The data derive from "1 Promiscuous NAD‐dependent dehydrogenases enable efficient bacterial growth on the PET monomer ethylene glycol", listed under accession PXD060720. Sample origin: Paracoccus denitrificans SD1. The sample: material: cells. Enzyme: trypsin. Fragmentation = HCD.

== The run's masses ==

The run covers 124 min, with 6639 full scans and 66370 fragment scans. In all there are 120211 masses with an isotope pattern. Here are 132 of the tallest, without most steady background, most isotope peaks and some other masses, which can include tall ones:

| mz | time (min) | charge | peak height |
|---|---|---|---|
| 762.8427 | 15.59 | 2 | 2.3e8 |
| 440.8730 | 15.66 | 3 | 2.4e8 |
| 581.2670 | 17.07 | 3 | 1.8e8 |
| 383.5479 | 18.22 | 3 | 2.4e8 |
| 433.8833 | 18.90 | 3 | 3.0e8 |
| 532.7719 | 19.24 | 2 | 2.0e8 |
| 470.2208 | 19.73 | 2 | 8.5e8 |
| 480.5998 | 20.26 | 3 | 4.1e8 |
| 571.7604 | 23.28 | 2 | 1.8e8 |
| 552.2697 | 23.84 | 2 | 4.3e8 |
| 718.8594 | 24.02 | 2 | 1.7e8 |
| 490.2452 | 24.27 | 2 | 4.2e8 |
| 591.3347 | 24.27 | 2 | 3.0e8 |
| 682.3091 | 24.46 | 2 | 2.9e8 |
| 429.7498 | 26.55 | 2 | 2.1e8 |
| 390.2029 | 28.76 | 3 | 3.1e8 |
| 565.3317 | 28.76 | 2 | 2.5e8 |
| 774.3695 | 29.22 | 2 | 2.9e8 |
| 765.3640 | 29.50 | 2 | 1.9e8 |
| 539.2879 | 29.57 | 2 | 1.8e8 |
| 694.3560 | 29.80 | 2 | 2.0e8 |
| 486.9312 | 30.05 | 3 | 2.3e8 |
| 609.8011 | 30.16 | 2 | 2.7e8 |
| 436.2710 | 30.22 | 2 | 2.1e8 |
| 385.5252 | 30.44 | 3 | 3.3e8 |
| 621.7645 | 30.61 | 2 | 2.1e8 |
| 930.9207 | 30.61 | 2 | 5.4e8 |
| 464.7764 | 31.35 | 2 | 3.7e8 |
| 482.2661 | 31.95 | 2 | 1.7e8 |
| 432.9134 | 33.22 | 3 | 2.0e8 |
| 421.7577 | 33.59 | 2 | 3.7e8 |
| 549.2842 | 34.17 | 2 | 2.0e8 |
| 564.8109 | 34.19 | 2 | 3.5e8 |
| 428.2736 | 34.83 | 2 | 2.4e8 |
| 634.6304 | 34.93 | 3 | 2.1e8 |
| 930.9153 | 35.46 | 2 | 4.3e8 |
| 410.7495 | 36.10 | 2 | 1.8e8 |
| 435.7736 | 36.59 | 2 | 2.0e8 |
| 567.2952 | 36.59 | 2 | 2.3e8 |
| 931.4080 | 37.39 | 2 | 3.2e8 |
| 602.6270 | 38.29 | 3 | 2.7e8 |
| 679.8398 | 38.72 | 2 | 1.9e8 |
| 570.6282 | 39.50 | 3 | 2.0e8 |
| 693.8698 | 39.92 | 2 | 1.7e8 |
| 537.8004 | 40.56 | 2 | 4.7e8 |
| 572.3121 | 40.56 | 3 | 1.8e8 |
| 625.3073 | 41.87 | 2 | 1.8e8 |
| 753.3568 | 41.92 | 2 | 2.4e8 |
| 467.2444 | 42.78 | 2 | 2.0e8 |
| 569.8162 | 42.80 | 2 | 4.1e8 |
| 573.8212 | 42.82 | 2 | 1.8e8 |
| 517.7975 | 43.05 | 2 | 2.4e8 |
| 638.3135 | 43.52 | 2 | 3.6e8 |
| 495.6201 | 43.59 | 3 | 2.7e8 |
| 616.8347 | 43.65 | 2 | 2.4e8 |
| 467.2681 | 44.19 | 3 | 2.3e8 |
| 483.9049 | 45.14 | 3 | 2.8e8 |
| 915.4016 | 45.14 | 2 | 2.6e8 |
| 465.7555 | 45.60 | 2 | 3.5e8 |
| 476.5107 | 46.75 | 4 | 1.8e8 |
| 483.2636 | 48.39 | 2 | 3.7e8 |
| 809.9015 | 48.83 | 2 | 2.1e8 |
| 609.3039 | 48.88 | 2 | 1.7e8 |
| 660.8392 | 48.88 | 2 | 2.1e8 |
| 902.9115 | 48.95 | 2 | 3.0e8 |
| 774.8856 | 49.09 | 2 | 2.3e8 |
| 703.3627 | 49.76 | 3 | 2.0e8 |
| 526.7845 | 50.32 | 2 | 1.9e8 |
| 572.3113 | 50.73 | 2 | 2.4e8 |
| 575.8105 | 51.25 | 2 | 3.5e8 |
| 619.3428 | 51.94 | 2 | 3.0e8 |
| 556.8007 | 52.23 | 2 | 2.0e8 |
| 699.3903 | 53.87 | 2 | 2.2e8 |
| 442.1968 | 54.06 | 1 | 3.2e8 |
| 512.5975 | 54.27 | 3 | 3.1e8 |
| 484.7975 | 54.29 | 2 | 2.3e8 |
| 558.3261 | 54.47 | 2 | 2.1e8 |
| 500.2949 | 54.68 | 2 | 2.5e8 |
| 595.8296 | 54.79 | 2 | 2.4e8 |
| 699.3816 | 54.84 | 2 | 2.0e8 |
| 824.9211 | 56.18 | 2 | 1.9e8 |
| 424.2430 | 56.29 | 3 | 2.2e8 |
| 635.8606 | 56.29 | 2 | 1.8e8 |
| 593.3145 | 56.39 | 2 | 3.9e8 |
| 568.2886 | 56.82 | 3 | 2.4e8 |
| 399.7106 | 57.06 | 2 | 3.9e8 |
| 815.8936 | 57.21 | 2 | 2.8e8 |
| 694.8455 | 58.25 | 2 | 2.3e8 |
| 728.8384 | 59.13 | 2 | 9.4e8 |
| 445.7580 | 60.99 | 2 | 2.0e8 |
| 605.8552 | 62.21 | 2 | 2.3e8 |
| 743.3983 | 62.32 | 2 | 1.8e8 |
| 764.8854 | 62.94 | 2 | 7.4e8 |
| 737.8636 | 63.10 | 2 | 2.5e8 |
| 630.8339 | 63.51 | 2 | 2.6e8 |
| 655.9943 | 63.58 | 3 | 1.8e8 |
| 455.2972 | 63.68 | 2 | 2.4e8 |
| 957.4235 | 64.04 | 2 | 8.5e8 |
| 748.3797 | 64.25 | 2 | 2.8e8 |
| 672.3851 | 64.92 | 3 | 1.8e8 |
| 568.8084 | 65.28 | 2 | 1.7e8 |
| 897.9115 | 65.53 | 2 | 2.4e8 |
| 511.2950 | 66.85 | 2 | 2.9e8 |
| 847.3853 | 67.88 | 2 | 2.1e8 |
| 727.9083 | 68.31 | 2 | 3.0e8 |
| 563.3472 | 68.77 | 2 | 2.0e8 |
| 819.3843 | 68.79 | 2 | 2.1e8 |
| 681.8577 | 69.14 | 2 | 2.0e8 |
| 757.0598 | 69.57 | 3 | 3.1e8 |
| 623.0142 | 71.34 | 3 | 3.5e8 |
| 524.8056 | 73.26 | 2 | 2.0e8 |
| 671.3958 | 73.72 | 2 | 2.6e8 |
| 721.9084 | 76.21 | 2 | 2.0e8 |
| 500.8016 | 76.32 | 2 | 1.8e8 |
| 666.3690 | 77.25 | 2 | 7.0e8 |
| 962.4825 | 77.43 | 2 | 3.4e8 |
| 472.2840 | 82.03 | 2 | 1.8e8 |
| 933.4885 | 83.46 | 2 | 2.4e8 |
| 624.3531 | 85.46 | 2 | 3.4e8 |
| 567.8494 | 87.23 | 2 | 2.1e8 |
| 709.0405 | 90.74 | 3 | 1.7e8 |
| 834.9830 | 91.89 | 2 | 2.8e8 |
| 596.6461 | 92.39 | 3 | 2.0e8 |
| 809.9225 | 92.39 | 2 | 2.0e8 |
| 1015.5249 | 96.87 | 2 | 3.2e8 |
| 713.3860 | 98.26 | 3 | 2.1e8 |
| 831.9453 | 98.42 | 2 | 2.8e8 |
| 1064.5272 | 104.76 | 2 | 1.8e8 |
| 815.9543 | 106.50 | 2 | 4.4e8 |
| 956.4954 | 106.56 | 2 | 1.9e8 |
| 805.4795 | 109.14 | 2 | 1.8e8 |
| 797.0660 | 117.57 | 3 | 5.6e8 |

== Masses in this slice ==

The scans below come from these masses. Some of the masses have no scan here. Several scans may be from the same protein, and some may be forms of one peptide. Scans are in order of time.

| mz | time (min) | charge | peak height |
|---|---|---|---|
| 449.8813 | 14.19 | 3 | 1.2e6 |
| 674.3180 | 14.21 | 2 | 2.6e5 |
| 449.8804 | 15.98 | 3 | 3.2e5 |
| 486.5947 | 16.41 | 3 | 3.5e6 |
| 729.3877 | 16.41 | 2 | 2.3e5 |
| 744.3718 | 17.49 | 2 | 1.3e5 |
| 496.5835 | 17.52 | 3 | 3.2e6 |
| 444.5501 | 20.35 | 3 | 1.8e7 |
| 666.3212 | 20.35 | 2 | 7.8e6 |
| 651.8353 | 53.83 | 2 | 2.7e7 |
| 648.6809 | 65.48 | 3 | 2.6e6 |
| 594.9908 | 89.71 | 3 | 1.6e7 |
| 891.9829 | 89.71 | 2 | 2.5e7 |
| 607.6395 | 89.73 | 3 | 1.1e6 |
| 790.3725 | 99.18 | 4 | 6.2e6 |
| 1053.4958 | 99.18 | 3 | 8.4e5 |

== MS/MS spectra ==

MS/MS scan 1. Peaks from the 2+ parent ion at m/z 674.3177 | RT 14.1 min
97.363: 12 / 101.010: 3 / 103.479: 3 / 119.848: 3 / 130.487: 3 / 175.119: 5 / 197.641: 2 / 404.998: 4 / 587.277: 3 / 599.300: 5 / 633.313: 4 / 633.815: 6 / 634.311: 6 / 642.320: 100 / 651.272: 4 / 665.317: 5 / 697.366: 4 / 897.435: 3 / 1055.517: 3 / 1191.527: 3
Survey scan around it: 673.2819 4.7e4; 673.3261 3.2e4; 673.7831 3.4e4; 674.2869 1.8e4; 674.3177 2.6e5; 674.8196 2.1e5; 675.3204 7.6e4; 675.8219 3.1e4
Proposed sequence: RPAGISDAEM(ox)ER
Est. probability: 0.90
Explained peaks:
642.320 → precursor-CH4SO 2+
665.317 → precursor-H2O 2+
175.119 → y1
651.272 → y5
697.366 → b7
587.277 → y5-CH4SO
1191.527 → y11
897.435 → b9

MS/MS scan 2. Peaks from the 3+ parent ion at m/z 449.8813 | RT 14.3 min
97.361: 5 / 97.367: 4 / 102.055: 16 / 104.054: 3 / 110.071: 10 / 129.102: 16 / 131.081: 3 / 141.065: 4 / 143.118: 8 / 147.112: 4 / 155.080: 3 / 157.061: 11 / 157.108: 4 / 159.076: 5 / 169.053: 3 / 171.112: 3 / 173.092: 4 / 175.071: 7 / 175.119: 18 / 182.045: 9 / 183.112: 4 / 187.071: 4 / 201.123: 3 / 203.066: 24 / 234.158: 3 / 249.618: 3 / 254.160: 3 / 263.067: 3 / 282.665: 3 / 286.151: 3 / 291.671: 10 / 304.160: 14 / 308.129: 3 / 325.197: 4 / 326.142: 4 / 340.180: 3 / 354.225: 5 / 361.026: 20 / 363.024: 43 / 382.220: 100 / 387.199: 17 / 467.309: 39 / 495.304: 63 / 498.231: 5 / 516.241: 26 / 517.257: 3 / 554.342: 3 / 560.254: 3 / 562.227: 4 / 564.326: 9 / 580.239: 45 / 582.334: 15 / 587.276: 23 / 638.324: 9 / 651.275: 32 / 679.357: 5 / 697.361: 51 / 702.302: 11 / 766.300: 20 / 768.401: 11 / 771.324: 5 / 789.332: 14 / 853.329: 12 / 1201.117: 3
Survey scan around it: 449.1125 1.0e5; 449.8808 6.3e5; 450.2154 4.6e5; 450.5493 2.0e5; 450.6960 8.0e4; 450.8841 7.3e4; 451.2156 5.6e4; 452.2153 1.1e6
The same neutral mass as scan 1, in a different charge state and at about the same time. The peaks in common include scan 1's b7, y1 and y5.
Proposed sequence: RPAGISDAEM(ox)ER
Est. probability: 0.99
Explained peaks:
382.220 → b4
495.304 → b5
697.361 → b7
580.239 → y4
467.309 → a5
651.275 → y5
516.241 → y4-CH4SO
203.066 → int(SD)
587.276 → y5-CH4SO
766.300 → y6
175.119 → y1
387.199 → y3-CH4SO
102.055 → E immonium
582.334 → b6
789.332 → y7-CH4SO
304.160 → y2
853.329 → y7
702.302 → y6-CH4SO
768.401 → b8
291.671 → b6 2+
564.326 → b6-H2O
143.118 → int(GI-CO)
175.071 → int(SD-CO)
354.225 → a4
679.357 → b7-H2O
159.076 → int(DA-CO)
157.108 → y1-H2O
325.197 → b3
562.227 → y4-H2O
326.142 → y5 2+
187.071 → int(DA)
183.112 → int(IS-H2O)
282.665 → b6-H2O 2+
254.160 → b2
201.123 → int(IS)
286.151 → y2-H2O
340.180 → b7-H2O 2+
554.342 → a6
171.112 → int(GI)
104.054 → M immonium

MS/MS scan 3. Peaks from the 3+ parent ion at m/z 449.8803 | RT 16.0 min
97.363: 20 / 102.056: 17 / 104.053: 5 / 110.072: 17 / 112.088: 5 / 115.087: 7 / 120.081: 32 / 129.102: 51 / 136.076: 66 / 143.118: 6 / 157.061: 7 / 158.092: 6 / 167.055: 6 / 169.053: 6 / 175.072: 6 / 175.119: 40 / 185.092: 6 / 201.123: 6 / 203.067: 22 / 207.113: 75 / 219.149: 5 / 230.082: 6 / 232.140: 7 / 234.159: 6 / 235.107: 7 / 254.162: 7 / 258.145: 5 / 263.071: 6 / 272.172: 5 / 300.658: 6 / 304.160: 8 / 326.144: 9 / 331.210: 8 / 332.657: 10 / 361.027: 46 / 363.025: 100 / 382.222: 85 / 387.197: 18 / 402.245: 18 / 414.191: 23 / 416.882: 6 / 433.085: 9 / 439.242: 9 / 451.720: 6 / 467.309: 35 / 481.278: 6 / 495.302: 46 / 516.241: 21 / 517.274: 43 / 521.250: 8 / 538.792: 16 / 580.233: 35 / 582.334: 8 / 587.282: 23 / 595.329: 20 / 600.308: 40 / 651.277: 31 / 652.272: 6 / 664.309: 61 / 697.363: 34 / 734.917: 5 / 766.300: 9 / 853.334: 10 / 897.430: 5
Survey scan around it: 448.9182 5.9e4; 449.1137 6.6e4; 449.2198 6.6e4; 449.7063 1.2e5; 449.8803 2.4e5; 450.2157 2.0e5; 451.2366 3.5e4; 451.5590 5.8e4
Same neutral mass as scan 1, at another charge, but 2 min later. Recurring here: that scan's b7, b9, y1 and y5.
Proposed sequence: RPAGISDAEM(ox)ER
Est. probability: 0.99
Explained peaks:
382.222 → b4
495.302 → b5
175.119 → y1
580.233 → y4
467.309 → a5
697.363 → b7
651.277 → y5
516.241 → y4-CH4SO
387.197 → y3-CH4SO
102.056 → E immonium
853.334 → y7
326.144 → y5 2+
766.300 → y6
304.160 → y2
582.334 → b6
254.162 → b2
158.092 → y1-NH3
104.053 → M immonium
112.088 → R-NH3 immonium
897.430 → b9
258.145 → int(GIS)

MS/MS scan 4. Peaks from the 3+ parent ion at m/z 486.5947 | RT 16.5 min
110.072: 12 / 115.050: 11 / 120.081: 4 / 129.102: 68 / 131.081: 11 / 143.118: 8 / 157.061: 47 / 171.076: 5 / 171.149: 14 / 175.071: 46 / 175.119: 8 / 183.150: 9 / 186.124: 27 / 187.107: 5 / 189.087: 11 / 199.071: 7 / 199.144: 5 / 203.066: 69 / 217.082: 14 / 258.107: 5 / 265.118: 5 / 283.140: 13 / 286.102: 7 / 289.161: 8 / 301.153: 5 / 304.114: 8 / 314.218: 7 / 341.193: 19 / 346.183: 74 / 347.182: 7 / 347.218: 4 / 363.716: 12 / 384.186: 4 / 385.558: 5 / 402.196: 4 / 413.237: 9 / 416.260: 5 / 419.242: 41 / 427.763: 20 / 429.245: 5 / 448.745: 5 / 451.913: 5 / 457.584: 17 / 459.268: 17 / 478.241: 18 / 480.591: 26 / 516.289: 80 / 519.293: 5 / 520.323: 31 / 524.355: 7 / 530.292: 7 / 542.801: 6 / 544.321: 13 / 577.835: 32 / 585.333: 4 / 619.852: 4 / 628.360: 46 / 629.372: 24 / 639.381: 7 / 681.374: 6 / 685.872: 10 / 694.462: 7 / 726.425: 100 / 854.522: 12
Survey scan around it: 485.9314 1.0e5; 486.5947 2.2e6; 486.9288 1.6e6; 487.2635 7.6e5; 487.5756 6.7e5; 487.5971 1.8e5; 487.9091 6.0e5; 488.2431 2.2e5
Proposed sequence: SDTDGKKPLGLGGGR
Est. probability: 0.99
Explained peaks:
726.425 → y8
516.289 → y6
346.183 → y4
203.066 → b2
628.360 → y13 2+
175.071 → a2
419.242 → y13 3+
577.835 → y12 2+
520.323 → y11 2+
186.124 → int(GK)
480.591 → precursor-H2O 3+
629.372 → y7
427.763 → y9 2+
457.584 → y14 3+
459.268 → y5
217.082 → int(DT)
854.522 → y9
363.716 → y8 2+
115.050 → int(GG)
189.087 → int(DT-CO)
685.872 → y14 2+
304.114 → b3
289.161 → y3
175.119 → y1
286.102 → b3-H2O
314.218 → int(GKK)
199.071 → int(DT-H2O)
385.558 → y12 3+
301.153 → int(DGK)
429.245 → int(DGKK)
402.196 → int(TDGK)
619.852 → y13-NH3 2+

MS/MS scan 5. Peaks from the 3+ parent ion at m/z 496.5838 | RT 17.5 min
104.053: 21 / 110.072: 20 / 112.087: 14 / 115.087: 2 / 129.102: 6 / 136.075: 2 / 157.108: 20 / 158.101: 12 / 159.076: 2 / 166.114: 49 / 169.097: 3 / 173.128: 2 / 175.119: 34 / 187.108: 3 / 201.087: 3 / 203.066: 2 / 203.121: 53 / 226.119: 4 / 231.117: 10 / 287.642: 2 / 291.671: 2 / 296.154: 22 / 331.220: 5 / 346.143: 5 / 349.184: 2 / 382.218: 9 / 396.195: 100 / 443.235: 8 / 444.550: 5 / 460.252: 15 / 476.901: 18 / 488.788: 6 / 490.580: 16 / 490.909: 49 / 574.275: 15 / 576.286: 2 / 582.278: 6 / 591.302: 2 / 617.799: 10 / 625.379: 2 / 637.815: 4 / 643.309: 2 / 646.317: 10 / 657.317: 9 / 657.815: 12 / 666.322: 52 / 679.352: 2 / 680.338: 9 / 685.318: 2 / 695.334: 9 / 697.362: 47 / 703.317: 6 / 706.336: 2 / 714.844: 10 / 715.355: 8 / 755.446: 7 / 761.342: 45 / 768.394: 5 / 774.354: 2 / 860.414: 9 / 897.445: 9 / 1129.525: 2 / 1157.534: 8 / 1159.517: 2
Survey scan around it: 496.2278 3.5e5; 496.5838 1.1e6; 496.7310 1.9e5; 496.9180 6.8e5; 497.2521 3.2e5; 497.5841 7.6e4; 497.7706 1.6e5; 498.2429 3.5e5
Against scan 2, the neutral mass is about 140.11 Da heavier. The peaks in common include scan 2's b4, b6 2+, b7, b8 and y1. Shifted by that mass, divided by the ion's charge: that scan's y5 2+ to 396.195 (y6 2+ here).
Proposed sequence: RPAGISDAEMERR
Est. probability: 0.99
Explained peaks:
396.195 → y6 2+
666.322 → y12 2+
166.114 → y2 2+
490.909 → precursor-NH3 3+
697.362 → b7
175.119 → y1
296.154 → y4 2+
104.053 → M immonium
157.108 → y1-H2O
490.580 → precursor-H2O 3+
574.275 → y4-NH3
112.087 → R-NH3 immonium
657.815 → y12-NH3 2+
617.799 → y11 2+
897.445 → b9
657.317 → b12 2+
382.218 → b4
680.338 → b7-NH3
443.235 → y3-NH3
1157.534 → b11
703.317 → y5-NH3
582.278 → y10 2+
331.220 → y2
444.550 → y12 3+
768.394 → b8
226.119 → int(PAG)
169.097 → int(PA)
201.087 → int(AE)
774.354 → y6-NH3
203.066 → int(SD)
591.302 → y4
291.671 → b6 2+
679.352 → b7-H2O
349.184 → b7 2+
287.642 → y4-NH3 2+
1129.525 → a11
Apparently also in the isolation window: MVDADGVER, 2+, precursor 496.23. Ions: b2 231.117, b3 346.143, y4 460.252, y6 646.317, y7 761.342, y8 860.414

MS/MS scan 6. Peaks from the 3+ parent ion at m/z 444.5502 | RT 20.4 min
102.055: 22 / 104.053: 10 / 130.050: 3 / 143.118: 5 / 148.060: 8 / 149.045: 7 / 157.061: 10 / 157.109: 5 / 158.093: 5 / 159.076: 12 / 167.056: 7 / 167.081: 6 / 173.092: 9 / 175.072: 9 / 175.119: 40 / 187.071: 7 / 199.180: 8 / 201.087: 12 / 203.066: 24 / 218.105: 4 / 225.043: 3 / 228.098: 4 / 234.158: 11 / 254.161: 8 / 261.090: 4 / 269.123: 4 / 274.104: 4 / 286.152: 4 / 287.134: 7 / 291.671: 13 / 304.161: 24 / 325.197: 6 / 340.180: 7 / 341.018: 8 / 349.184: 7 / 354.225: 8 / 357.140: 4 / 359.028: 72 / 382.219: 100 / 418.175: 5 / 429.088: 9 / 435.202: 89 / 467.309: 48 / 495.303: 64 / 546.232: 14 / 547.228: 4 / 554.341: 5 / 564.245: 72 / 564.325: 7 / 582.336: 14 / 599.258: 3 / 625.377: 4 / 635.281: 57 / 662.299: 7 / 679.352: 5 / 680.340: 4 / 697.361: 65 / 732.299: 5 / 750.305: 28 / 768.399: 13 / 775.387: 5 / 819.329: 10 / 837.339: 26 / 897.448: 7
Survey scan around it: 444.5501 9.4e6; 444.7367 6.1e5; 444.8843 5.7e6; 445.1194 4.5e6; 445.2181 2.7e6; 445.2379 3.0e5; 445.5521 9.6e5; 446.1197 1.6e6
Compared with scan 3, this peptide measures about 15.99 Da lighter. Shared peaks include scan 3's b2, b4, b5, b6, b7, b9, y1 and y2. Moved by the same mass: scan 3's y4 to 564.245, y5 to 635.281, y6 to 750.305, y7 to 837.339.
Proposed sequence: RPAGISDAEMER
Est. probability: 0.99
Explained peaks:
382.219 → b4
435.202 → y3
564.245 → y4
697.361 → b7
495.303 → b5
635.281 → y5
467.309 → a5
175.119 → y1
750.305 → y6
837.339 → y7
304.161 → y2
203.066 → int(SD)
102.055 → E immonium
546.232 → y4-H2O
582.336 → b6
768.399 → b8
291.671 → b6 2+
159.076 → int(DA-CO)
201.087 → int(AE)
819.329 → y7-H2O
104.053 → M immonium
173.092 → int(AE-CO)
175.072 → int(SD-CO)
354.225 → a4
254.161 → b2
287.134 → y2-NH3
349.184 → b7 2+
564.325 → b6-H2O
187.071 → int(DA)
897.448 → b9
340.180 → b7-H2O 2+
325.197 → b3
418.175 → y3-NH3
732.299 → y6-H2O
679.352 → b7-H2O
554.341 → a6
157.109 → y1-H2O
158.093 → y1-NH3
261.090 → int(EM)
274.104 → int(SDA)
680.340 → b7-NH3
218.105 → y3 2+
286.152 → y2-H2O

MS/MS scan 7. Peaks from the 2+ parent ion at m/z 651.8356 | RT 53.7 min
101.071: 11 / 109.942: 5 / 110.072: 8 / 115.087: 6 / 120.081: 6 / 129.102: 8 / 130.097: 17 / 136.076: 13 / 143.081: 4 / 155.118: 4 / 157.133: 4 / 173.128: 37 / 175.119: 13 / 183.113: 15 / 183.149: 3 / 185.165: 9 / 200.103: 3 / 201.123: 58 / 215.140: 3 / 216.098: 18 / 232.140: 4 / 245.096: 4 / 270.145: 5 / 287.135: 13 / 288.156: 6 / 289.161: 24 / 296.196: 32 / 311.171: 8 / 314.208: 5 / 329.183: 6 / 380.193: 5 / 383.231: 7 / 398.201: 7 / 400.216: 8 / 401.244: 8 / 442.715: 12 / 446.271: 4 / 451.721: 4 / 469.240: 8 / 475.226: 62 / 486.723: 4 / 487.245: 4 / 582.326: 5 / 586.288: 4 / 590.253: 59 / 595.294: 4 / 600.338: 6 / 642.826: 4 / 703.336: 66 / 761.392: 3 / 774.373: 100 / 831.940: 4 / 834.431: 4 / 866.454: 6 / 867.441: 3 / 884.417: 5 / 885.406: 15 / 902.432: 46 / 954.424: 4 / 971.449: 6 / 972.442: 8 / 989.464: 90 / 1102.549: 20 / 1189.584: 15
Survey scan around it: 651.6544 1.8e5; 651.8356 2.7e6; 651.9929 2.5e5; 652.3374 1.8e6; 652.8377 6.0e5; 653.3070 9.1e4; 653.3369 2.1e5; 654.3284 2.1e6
Proposed sequence: LSLSQALDGEGGR
Est. probability: 0.99
Explained peaks:
774.373 → y8
989.464 → y10
703.336 → y7
475.226 → y5
590.253 → y6
201.123 → b2
902.432 → y9
173.128 → a2
296.196 → b3-H2O
289.161 → y3
1102.549 → y11
216.098 → int(SQ)
1189.584 → y12
885.406 → y9-NH3
183.113 → b2-H2O
175.119 → y1
287.135 → int(SQA)
442.715 → y9-H2O 2+
101.071 → Q immonium
401.244 → b4
311.171 → int(LSQ-H2O)
972.442 → y10-NH3
400.216 → int(LSQA)
383.231 → b4-H2O
288.156 → int(SLS)
329.183 → int(LSQ)
600.338 → b6
971.449 → y10-H2O
884.417 → y9-H2O
270.145 → int(SLS-H2O)
582.326 → b6-H2O
314.208 → b3
232.140 → y2
486.723 → y10-NH3 2+
642.826 → precursor-H2O 2+
595.294 → y12 2+
586.288 → y12-H2O 2+
451.721 → y9 2+
200.103 → int(QA)

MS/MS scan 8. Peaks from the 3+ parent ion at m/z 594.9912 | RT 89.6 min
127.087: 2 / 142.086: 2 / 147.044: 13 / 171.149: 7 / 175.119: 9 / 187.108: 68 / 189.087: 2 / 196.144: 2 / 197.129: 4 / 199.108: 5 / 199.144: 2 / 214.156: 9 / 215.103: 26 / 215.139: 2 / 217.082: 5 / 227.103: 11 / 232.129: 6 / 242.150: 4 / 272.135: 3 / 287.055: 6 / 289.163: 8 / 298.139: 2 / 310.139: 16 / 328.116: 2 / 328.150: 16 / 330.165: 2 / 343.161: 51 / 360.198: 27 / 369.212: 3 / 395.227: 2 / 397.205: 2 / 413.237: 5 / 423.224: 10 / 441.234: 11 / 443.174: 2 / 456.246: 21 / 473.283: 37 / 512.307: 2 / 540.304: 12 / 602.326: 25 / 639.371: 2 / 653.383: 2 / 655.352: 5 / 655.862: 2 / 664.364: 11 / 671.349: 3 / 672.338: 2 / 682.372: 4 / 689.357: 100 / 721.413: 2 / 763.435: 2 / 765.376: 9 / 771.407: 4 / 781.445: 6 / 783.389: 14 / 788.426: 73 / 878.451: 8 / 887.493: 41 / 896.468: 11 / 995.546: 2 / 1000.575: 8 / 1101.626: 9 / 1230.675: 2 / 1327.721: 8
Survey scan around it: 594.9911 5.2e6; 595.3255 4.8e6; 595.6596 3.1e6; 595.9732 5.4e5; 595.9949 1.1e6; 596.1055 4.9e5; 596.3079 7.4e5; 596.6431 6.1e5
Proposed sequence: DVQLPETIVVSELANR
Est. probability: 0.99
Explained peaks:
689.357 → y6
788.426 → y7
187.108 → a2
343.161 → b3
887.493 → y8
473.283 → y4
360.198 → y3
215.103 → b2
602.326 → y5
456.246 → b4
310.139 → int(PET-H2O)
328.150 → int(PET)
783.389 → b7
540.304 → int(PETIV)
227.103 → int(PE)
896.468 → b8
441.234 → int(LPET)
664.364 → y12 2+
214.156 → int(QL-CO)
175.119 → y1
765.376 → b7-H2O
1101.626 → y10
289.163 → y2
1327.721 → y12
1000.575 → y9
171.149 → int(VV-CO)
217.082 → int(SE)
199.108 → int(PE-CO)
242.150 → int(QL)
197.129 → int(TI-H2O)
671.349 → y6-H2O
272.135 → y2-NH3
995.546 → b9
1230.675 → y11
189.087 → int(SE-CO)
199.144 → int(VV)
215.139 → int(TI)
672.338 → y6-NH3
330.165 → int(SEL)
639.371 → int(PETIVV)

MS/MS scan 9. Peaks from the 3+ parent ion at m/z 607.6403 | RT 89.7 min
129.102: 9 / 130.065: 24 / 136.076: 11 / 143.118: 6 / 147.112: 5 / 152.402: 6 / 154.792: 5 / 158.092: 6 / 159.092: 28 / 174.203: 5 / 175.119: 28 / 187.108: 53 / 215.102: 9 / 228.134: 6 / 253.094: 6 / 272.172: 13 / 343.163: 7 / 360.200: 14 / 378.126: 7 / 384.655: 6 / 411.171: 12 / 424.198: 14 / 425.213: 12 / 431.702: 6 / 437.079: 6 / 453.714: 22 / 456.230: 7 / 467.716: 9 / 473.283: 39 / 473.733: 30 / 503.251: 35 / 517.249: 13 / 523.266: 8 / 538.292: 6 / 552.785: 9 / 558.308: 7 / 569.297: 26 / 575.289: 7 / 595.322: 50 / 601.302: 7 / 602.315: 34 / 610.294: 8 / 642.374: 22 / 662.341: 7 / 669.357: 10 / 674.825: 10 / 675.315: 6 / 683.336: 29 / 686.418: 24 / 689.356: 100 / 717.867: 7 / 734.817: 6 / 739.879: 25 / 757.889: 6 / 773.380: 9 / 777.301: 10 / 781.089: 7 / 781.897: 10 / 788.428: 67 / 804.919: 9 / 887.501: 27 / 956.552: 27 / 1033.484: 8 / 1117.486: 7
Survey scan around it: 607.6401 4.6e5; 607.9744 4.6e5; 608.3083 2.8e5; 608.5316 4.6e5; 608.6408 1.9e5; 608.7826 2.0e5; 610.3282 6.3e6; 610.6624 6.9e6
Relative to scan 8, the neutral mass is about 37.95 Da heavier. Recurring here: scan 8's b3, y1, y3, y4, y5, y6, y7 and y8. Moved by the same mass, divided by the ion's charge: scan 8's b9 to 1033.484, y12 2+ to 683.336.
Proposed sequence: DVQLPETIVVSELANR + a calcium ion in place of two protons (+37.947 Da) (site open)
Est. probability: 0.90
Explained peaks:
689.356 → y6
788.428 → y7
187.108 → a2
473.283 → y4
602.315 → y5
683.336 → y12 2+
175.119 → y1
887.501 → y8
569.297 → y15 3+
739.879 → y13 2+
360.200 → y3
674.825 → y12-NH3 2+
215.102 → b2
1033.484 → b9
343.163 → b3
158.092 → y1-NH3
228.134 → int(VQ)

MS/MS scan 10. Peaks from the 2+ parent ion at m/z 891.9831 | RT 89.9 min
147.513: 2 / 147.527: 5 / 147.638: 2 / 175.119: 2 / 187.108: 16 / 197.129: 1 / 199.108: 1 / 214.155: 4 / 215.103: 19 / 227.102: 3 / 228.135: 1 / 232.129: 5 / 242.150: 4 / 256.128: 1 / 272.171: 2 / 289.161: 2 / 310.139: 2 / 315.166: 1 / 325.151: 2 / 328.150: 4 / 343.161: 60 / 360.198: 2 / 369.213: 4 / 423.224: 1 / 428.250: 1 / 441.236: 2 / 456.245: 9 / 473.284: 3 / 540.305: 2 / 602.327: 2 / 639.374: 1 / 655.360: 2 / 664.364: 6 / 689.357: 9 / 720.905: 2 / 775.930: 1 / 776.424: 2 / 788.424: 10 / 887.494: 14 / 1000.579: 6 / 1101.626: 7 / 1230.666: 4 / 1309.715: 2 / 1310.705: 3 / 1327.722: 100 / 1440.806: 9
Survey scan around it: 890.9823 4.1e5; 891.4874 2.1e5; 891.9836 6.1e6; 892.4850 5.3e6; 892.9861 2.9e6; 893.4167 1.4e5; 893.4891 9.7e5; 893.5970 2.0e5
The same neutral mass as scan 8, at another charge and at about the same time. Shared peaks include that scan's y6, y7, y8, y9, y10, y11, y12 and y12 2+.
Proposed sequence: DVQLPETIVVSELANR
Est. probability: 0.99
Explained peaks:
1327.722 → y12
343.161 → b3
215.103 → b2
187.108 → a2
887.494 → y8
788.424 → y7
689.357 → y6
1440.806 → y13
456.245 → b4
1101.626 → y10
664.364 → y12 2+
1000.579 → y9
214.155 → int(QL-CO)
328.150 → int(PET)
242.150 → int(QL)
1230.666 → y11
473.284 → y4
227.102 → int(PE)
360.198 → y3
540.305 → int(PETIV)
655.360 → y12-H2O 2+
720.905 → y13 2+
602.327 → y5
441.236 → int(LPET)
325.151 → b3-H2O
1309.715 → y12-H2O
776.424 → y14-NH3 2+
175.119 → y1
289.161 → y2
310.139 → int(PET-H2O)
315.166 → a3
775.930 → y14-H2O 2+
228.135 → int(VQ)
428.250 → a4
639.374 → int(PETIVV)
199.108 → int(PE-CO)

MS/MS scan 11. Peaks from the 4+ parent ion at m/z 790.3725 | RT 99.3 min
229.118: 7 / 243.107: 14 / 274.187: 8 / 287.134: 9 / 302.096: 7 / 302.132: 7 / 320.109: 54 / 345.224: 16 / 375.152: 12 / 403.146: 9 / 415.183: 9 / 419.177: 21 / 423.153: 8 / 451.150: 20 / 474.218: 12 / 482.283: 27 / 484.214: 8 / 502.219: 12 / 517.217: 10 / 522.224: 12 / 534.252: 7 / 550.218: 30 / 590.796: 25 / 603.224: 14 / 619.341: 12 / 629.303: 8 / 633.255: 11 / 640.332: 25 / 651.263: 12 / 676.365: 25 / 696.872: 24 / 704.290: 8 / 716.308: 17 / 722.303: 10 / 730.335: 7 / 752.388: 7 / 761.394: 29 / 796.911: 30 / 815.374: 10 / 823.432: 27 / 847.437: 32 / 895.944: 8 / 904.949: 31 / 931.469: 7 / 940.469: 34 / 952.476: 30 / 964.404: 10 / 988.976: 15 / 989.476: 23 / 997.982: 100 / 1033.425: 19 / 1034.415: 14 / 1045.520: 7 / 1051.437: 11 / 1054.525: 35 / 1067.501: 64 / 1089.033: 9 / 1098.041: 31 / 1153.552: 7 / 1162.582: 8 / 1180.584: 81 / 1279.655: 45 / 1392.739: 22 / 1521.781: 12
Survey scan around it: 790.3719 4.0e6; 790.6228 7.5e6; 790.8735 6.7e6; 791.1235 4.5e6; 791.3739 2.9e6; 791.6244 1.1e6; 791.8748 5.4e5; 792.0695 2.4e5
Proposed sequence: MGMMVTANQSIDADTAELVIDEFGHHAVR
Est. probability: 0.99
Explained peaks:
997.982 → y18 2+
1180.584 → y10
1067.501 → y9
320.109 → b3
1279.655 → y11
1054.525 → y19 2+
940.469 → y17 2+
847.437 → y15 2+
1098.041 → y20 2+
904.949 → y16 2+
550.218 → b5
796.911 → y14 2+
952.476 → y8
761.394 → y13 2+
482.283 → y4
823.432 → y7
676.365 → y6
590.796 → y10 2+
640.332 → y11 2+
696.872 → y12 2+
989.476 → y18-NH3 2+
1392.739 → y12
419.177 → int(GMMV)
451.150 → b4
1033.425 → b10-H2O
345.224 → y3
988.976 → y18-H2O 2+
243.107 → int(NQ)
1034.415 → b10-NH3
651.263 → b6
522.224 → a5
619.341 → y5
1521.781 → y13
1051.437 → b10
633.255 → b6-H2O
964.404 → b9
722.303 → b7
1089.033 → y20-H2O 2+
415.183 → int(IDAD)
403.146 → int(DADT)
287.134 → int(TAN)
423.153 → a4
704.290 → b7-H2O
274.187 → y2
1162.582 → y10-H2O
895.944 → y16-H2O 2+
302.096 → b3-H2O
534.252 → y9 2+
752.388 → y13-H2O 2+
931.469 → y17-H2O 2+
302.132 → int(TAE)
229.118 → int(ID)
1153.552 → y21-NH3 2+
1045.520 → y19-H2O 2+

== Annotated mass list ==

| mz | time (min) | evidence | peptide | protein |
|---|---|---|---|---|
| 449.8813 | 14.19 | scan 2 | RPAGISDAEM(ox)ER | infB |
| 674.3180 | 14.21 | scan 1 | RPAGISDAEM(ox)ER | infB |
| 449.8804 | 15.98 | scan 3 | RPAGISDAEM(ox)ER | infB |
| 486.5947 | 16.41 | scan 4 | SDTDGKKPLGLGGGR | infB |
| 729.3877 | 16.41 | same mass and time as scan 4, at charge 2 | SDTDGKKPLGLGGGR | infB |
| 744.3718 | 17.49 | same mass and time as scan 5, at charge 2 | RPAGISDAEMERR | infB |
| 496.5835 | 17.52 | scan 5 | RPAGISDAEMERR | infB |
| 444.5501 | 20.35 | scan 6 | RPAGISDAEMER | infB |
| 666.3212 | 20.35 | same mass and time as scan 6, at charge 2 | RPAGISDAEMER | infB |
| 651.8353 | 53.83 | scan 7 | LSLSQALDGEGGR | infB |
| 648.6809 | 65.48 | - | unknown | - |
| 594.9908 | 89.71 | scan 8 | DVQLPETIVVSELANR | infB |
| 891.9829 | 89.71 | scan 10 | DVQLPETIVVSELANR | infB |
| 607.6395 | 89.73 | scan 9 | DVQLPETIVVSELANR with a calcium ion in place of two protons (+37.947 Da); the site is not settled | infB |
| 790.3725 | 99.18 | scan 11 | MGMMVTANQSIDADTAELVIDEFGHHAVR | infB |
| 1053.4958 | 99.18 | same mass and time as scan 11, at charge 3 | MGMMVTANQSIDADTAELVIDEFGHHAVR | infB |

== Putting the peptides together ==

- Scans 1, 2, 3, 4, 5, 6, 7, 8, 9, 10 and 11: 6 peptides of Translation initiation factor IF-2 (infB, A1B587). These scans cover residues 2-16, 69-81, 223-235, 266-281 and 296-324 of its 848 residues.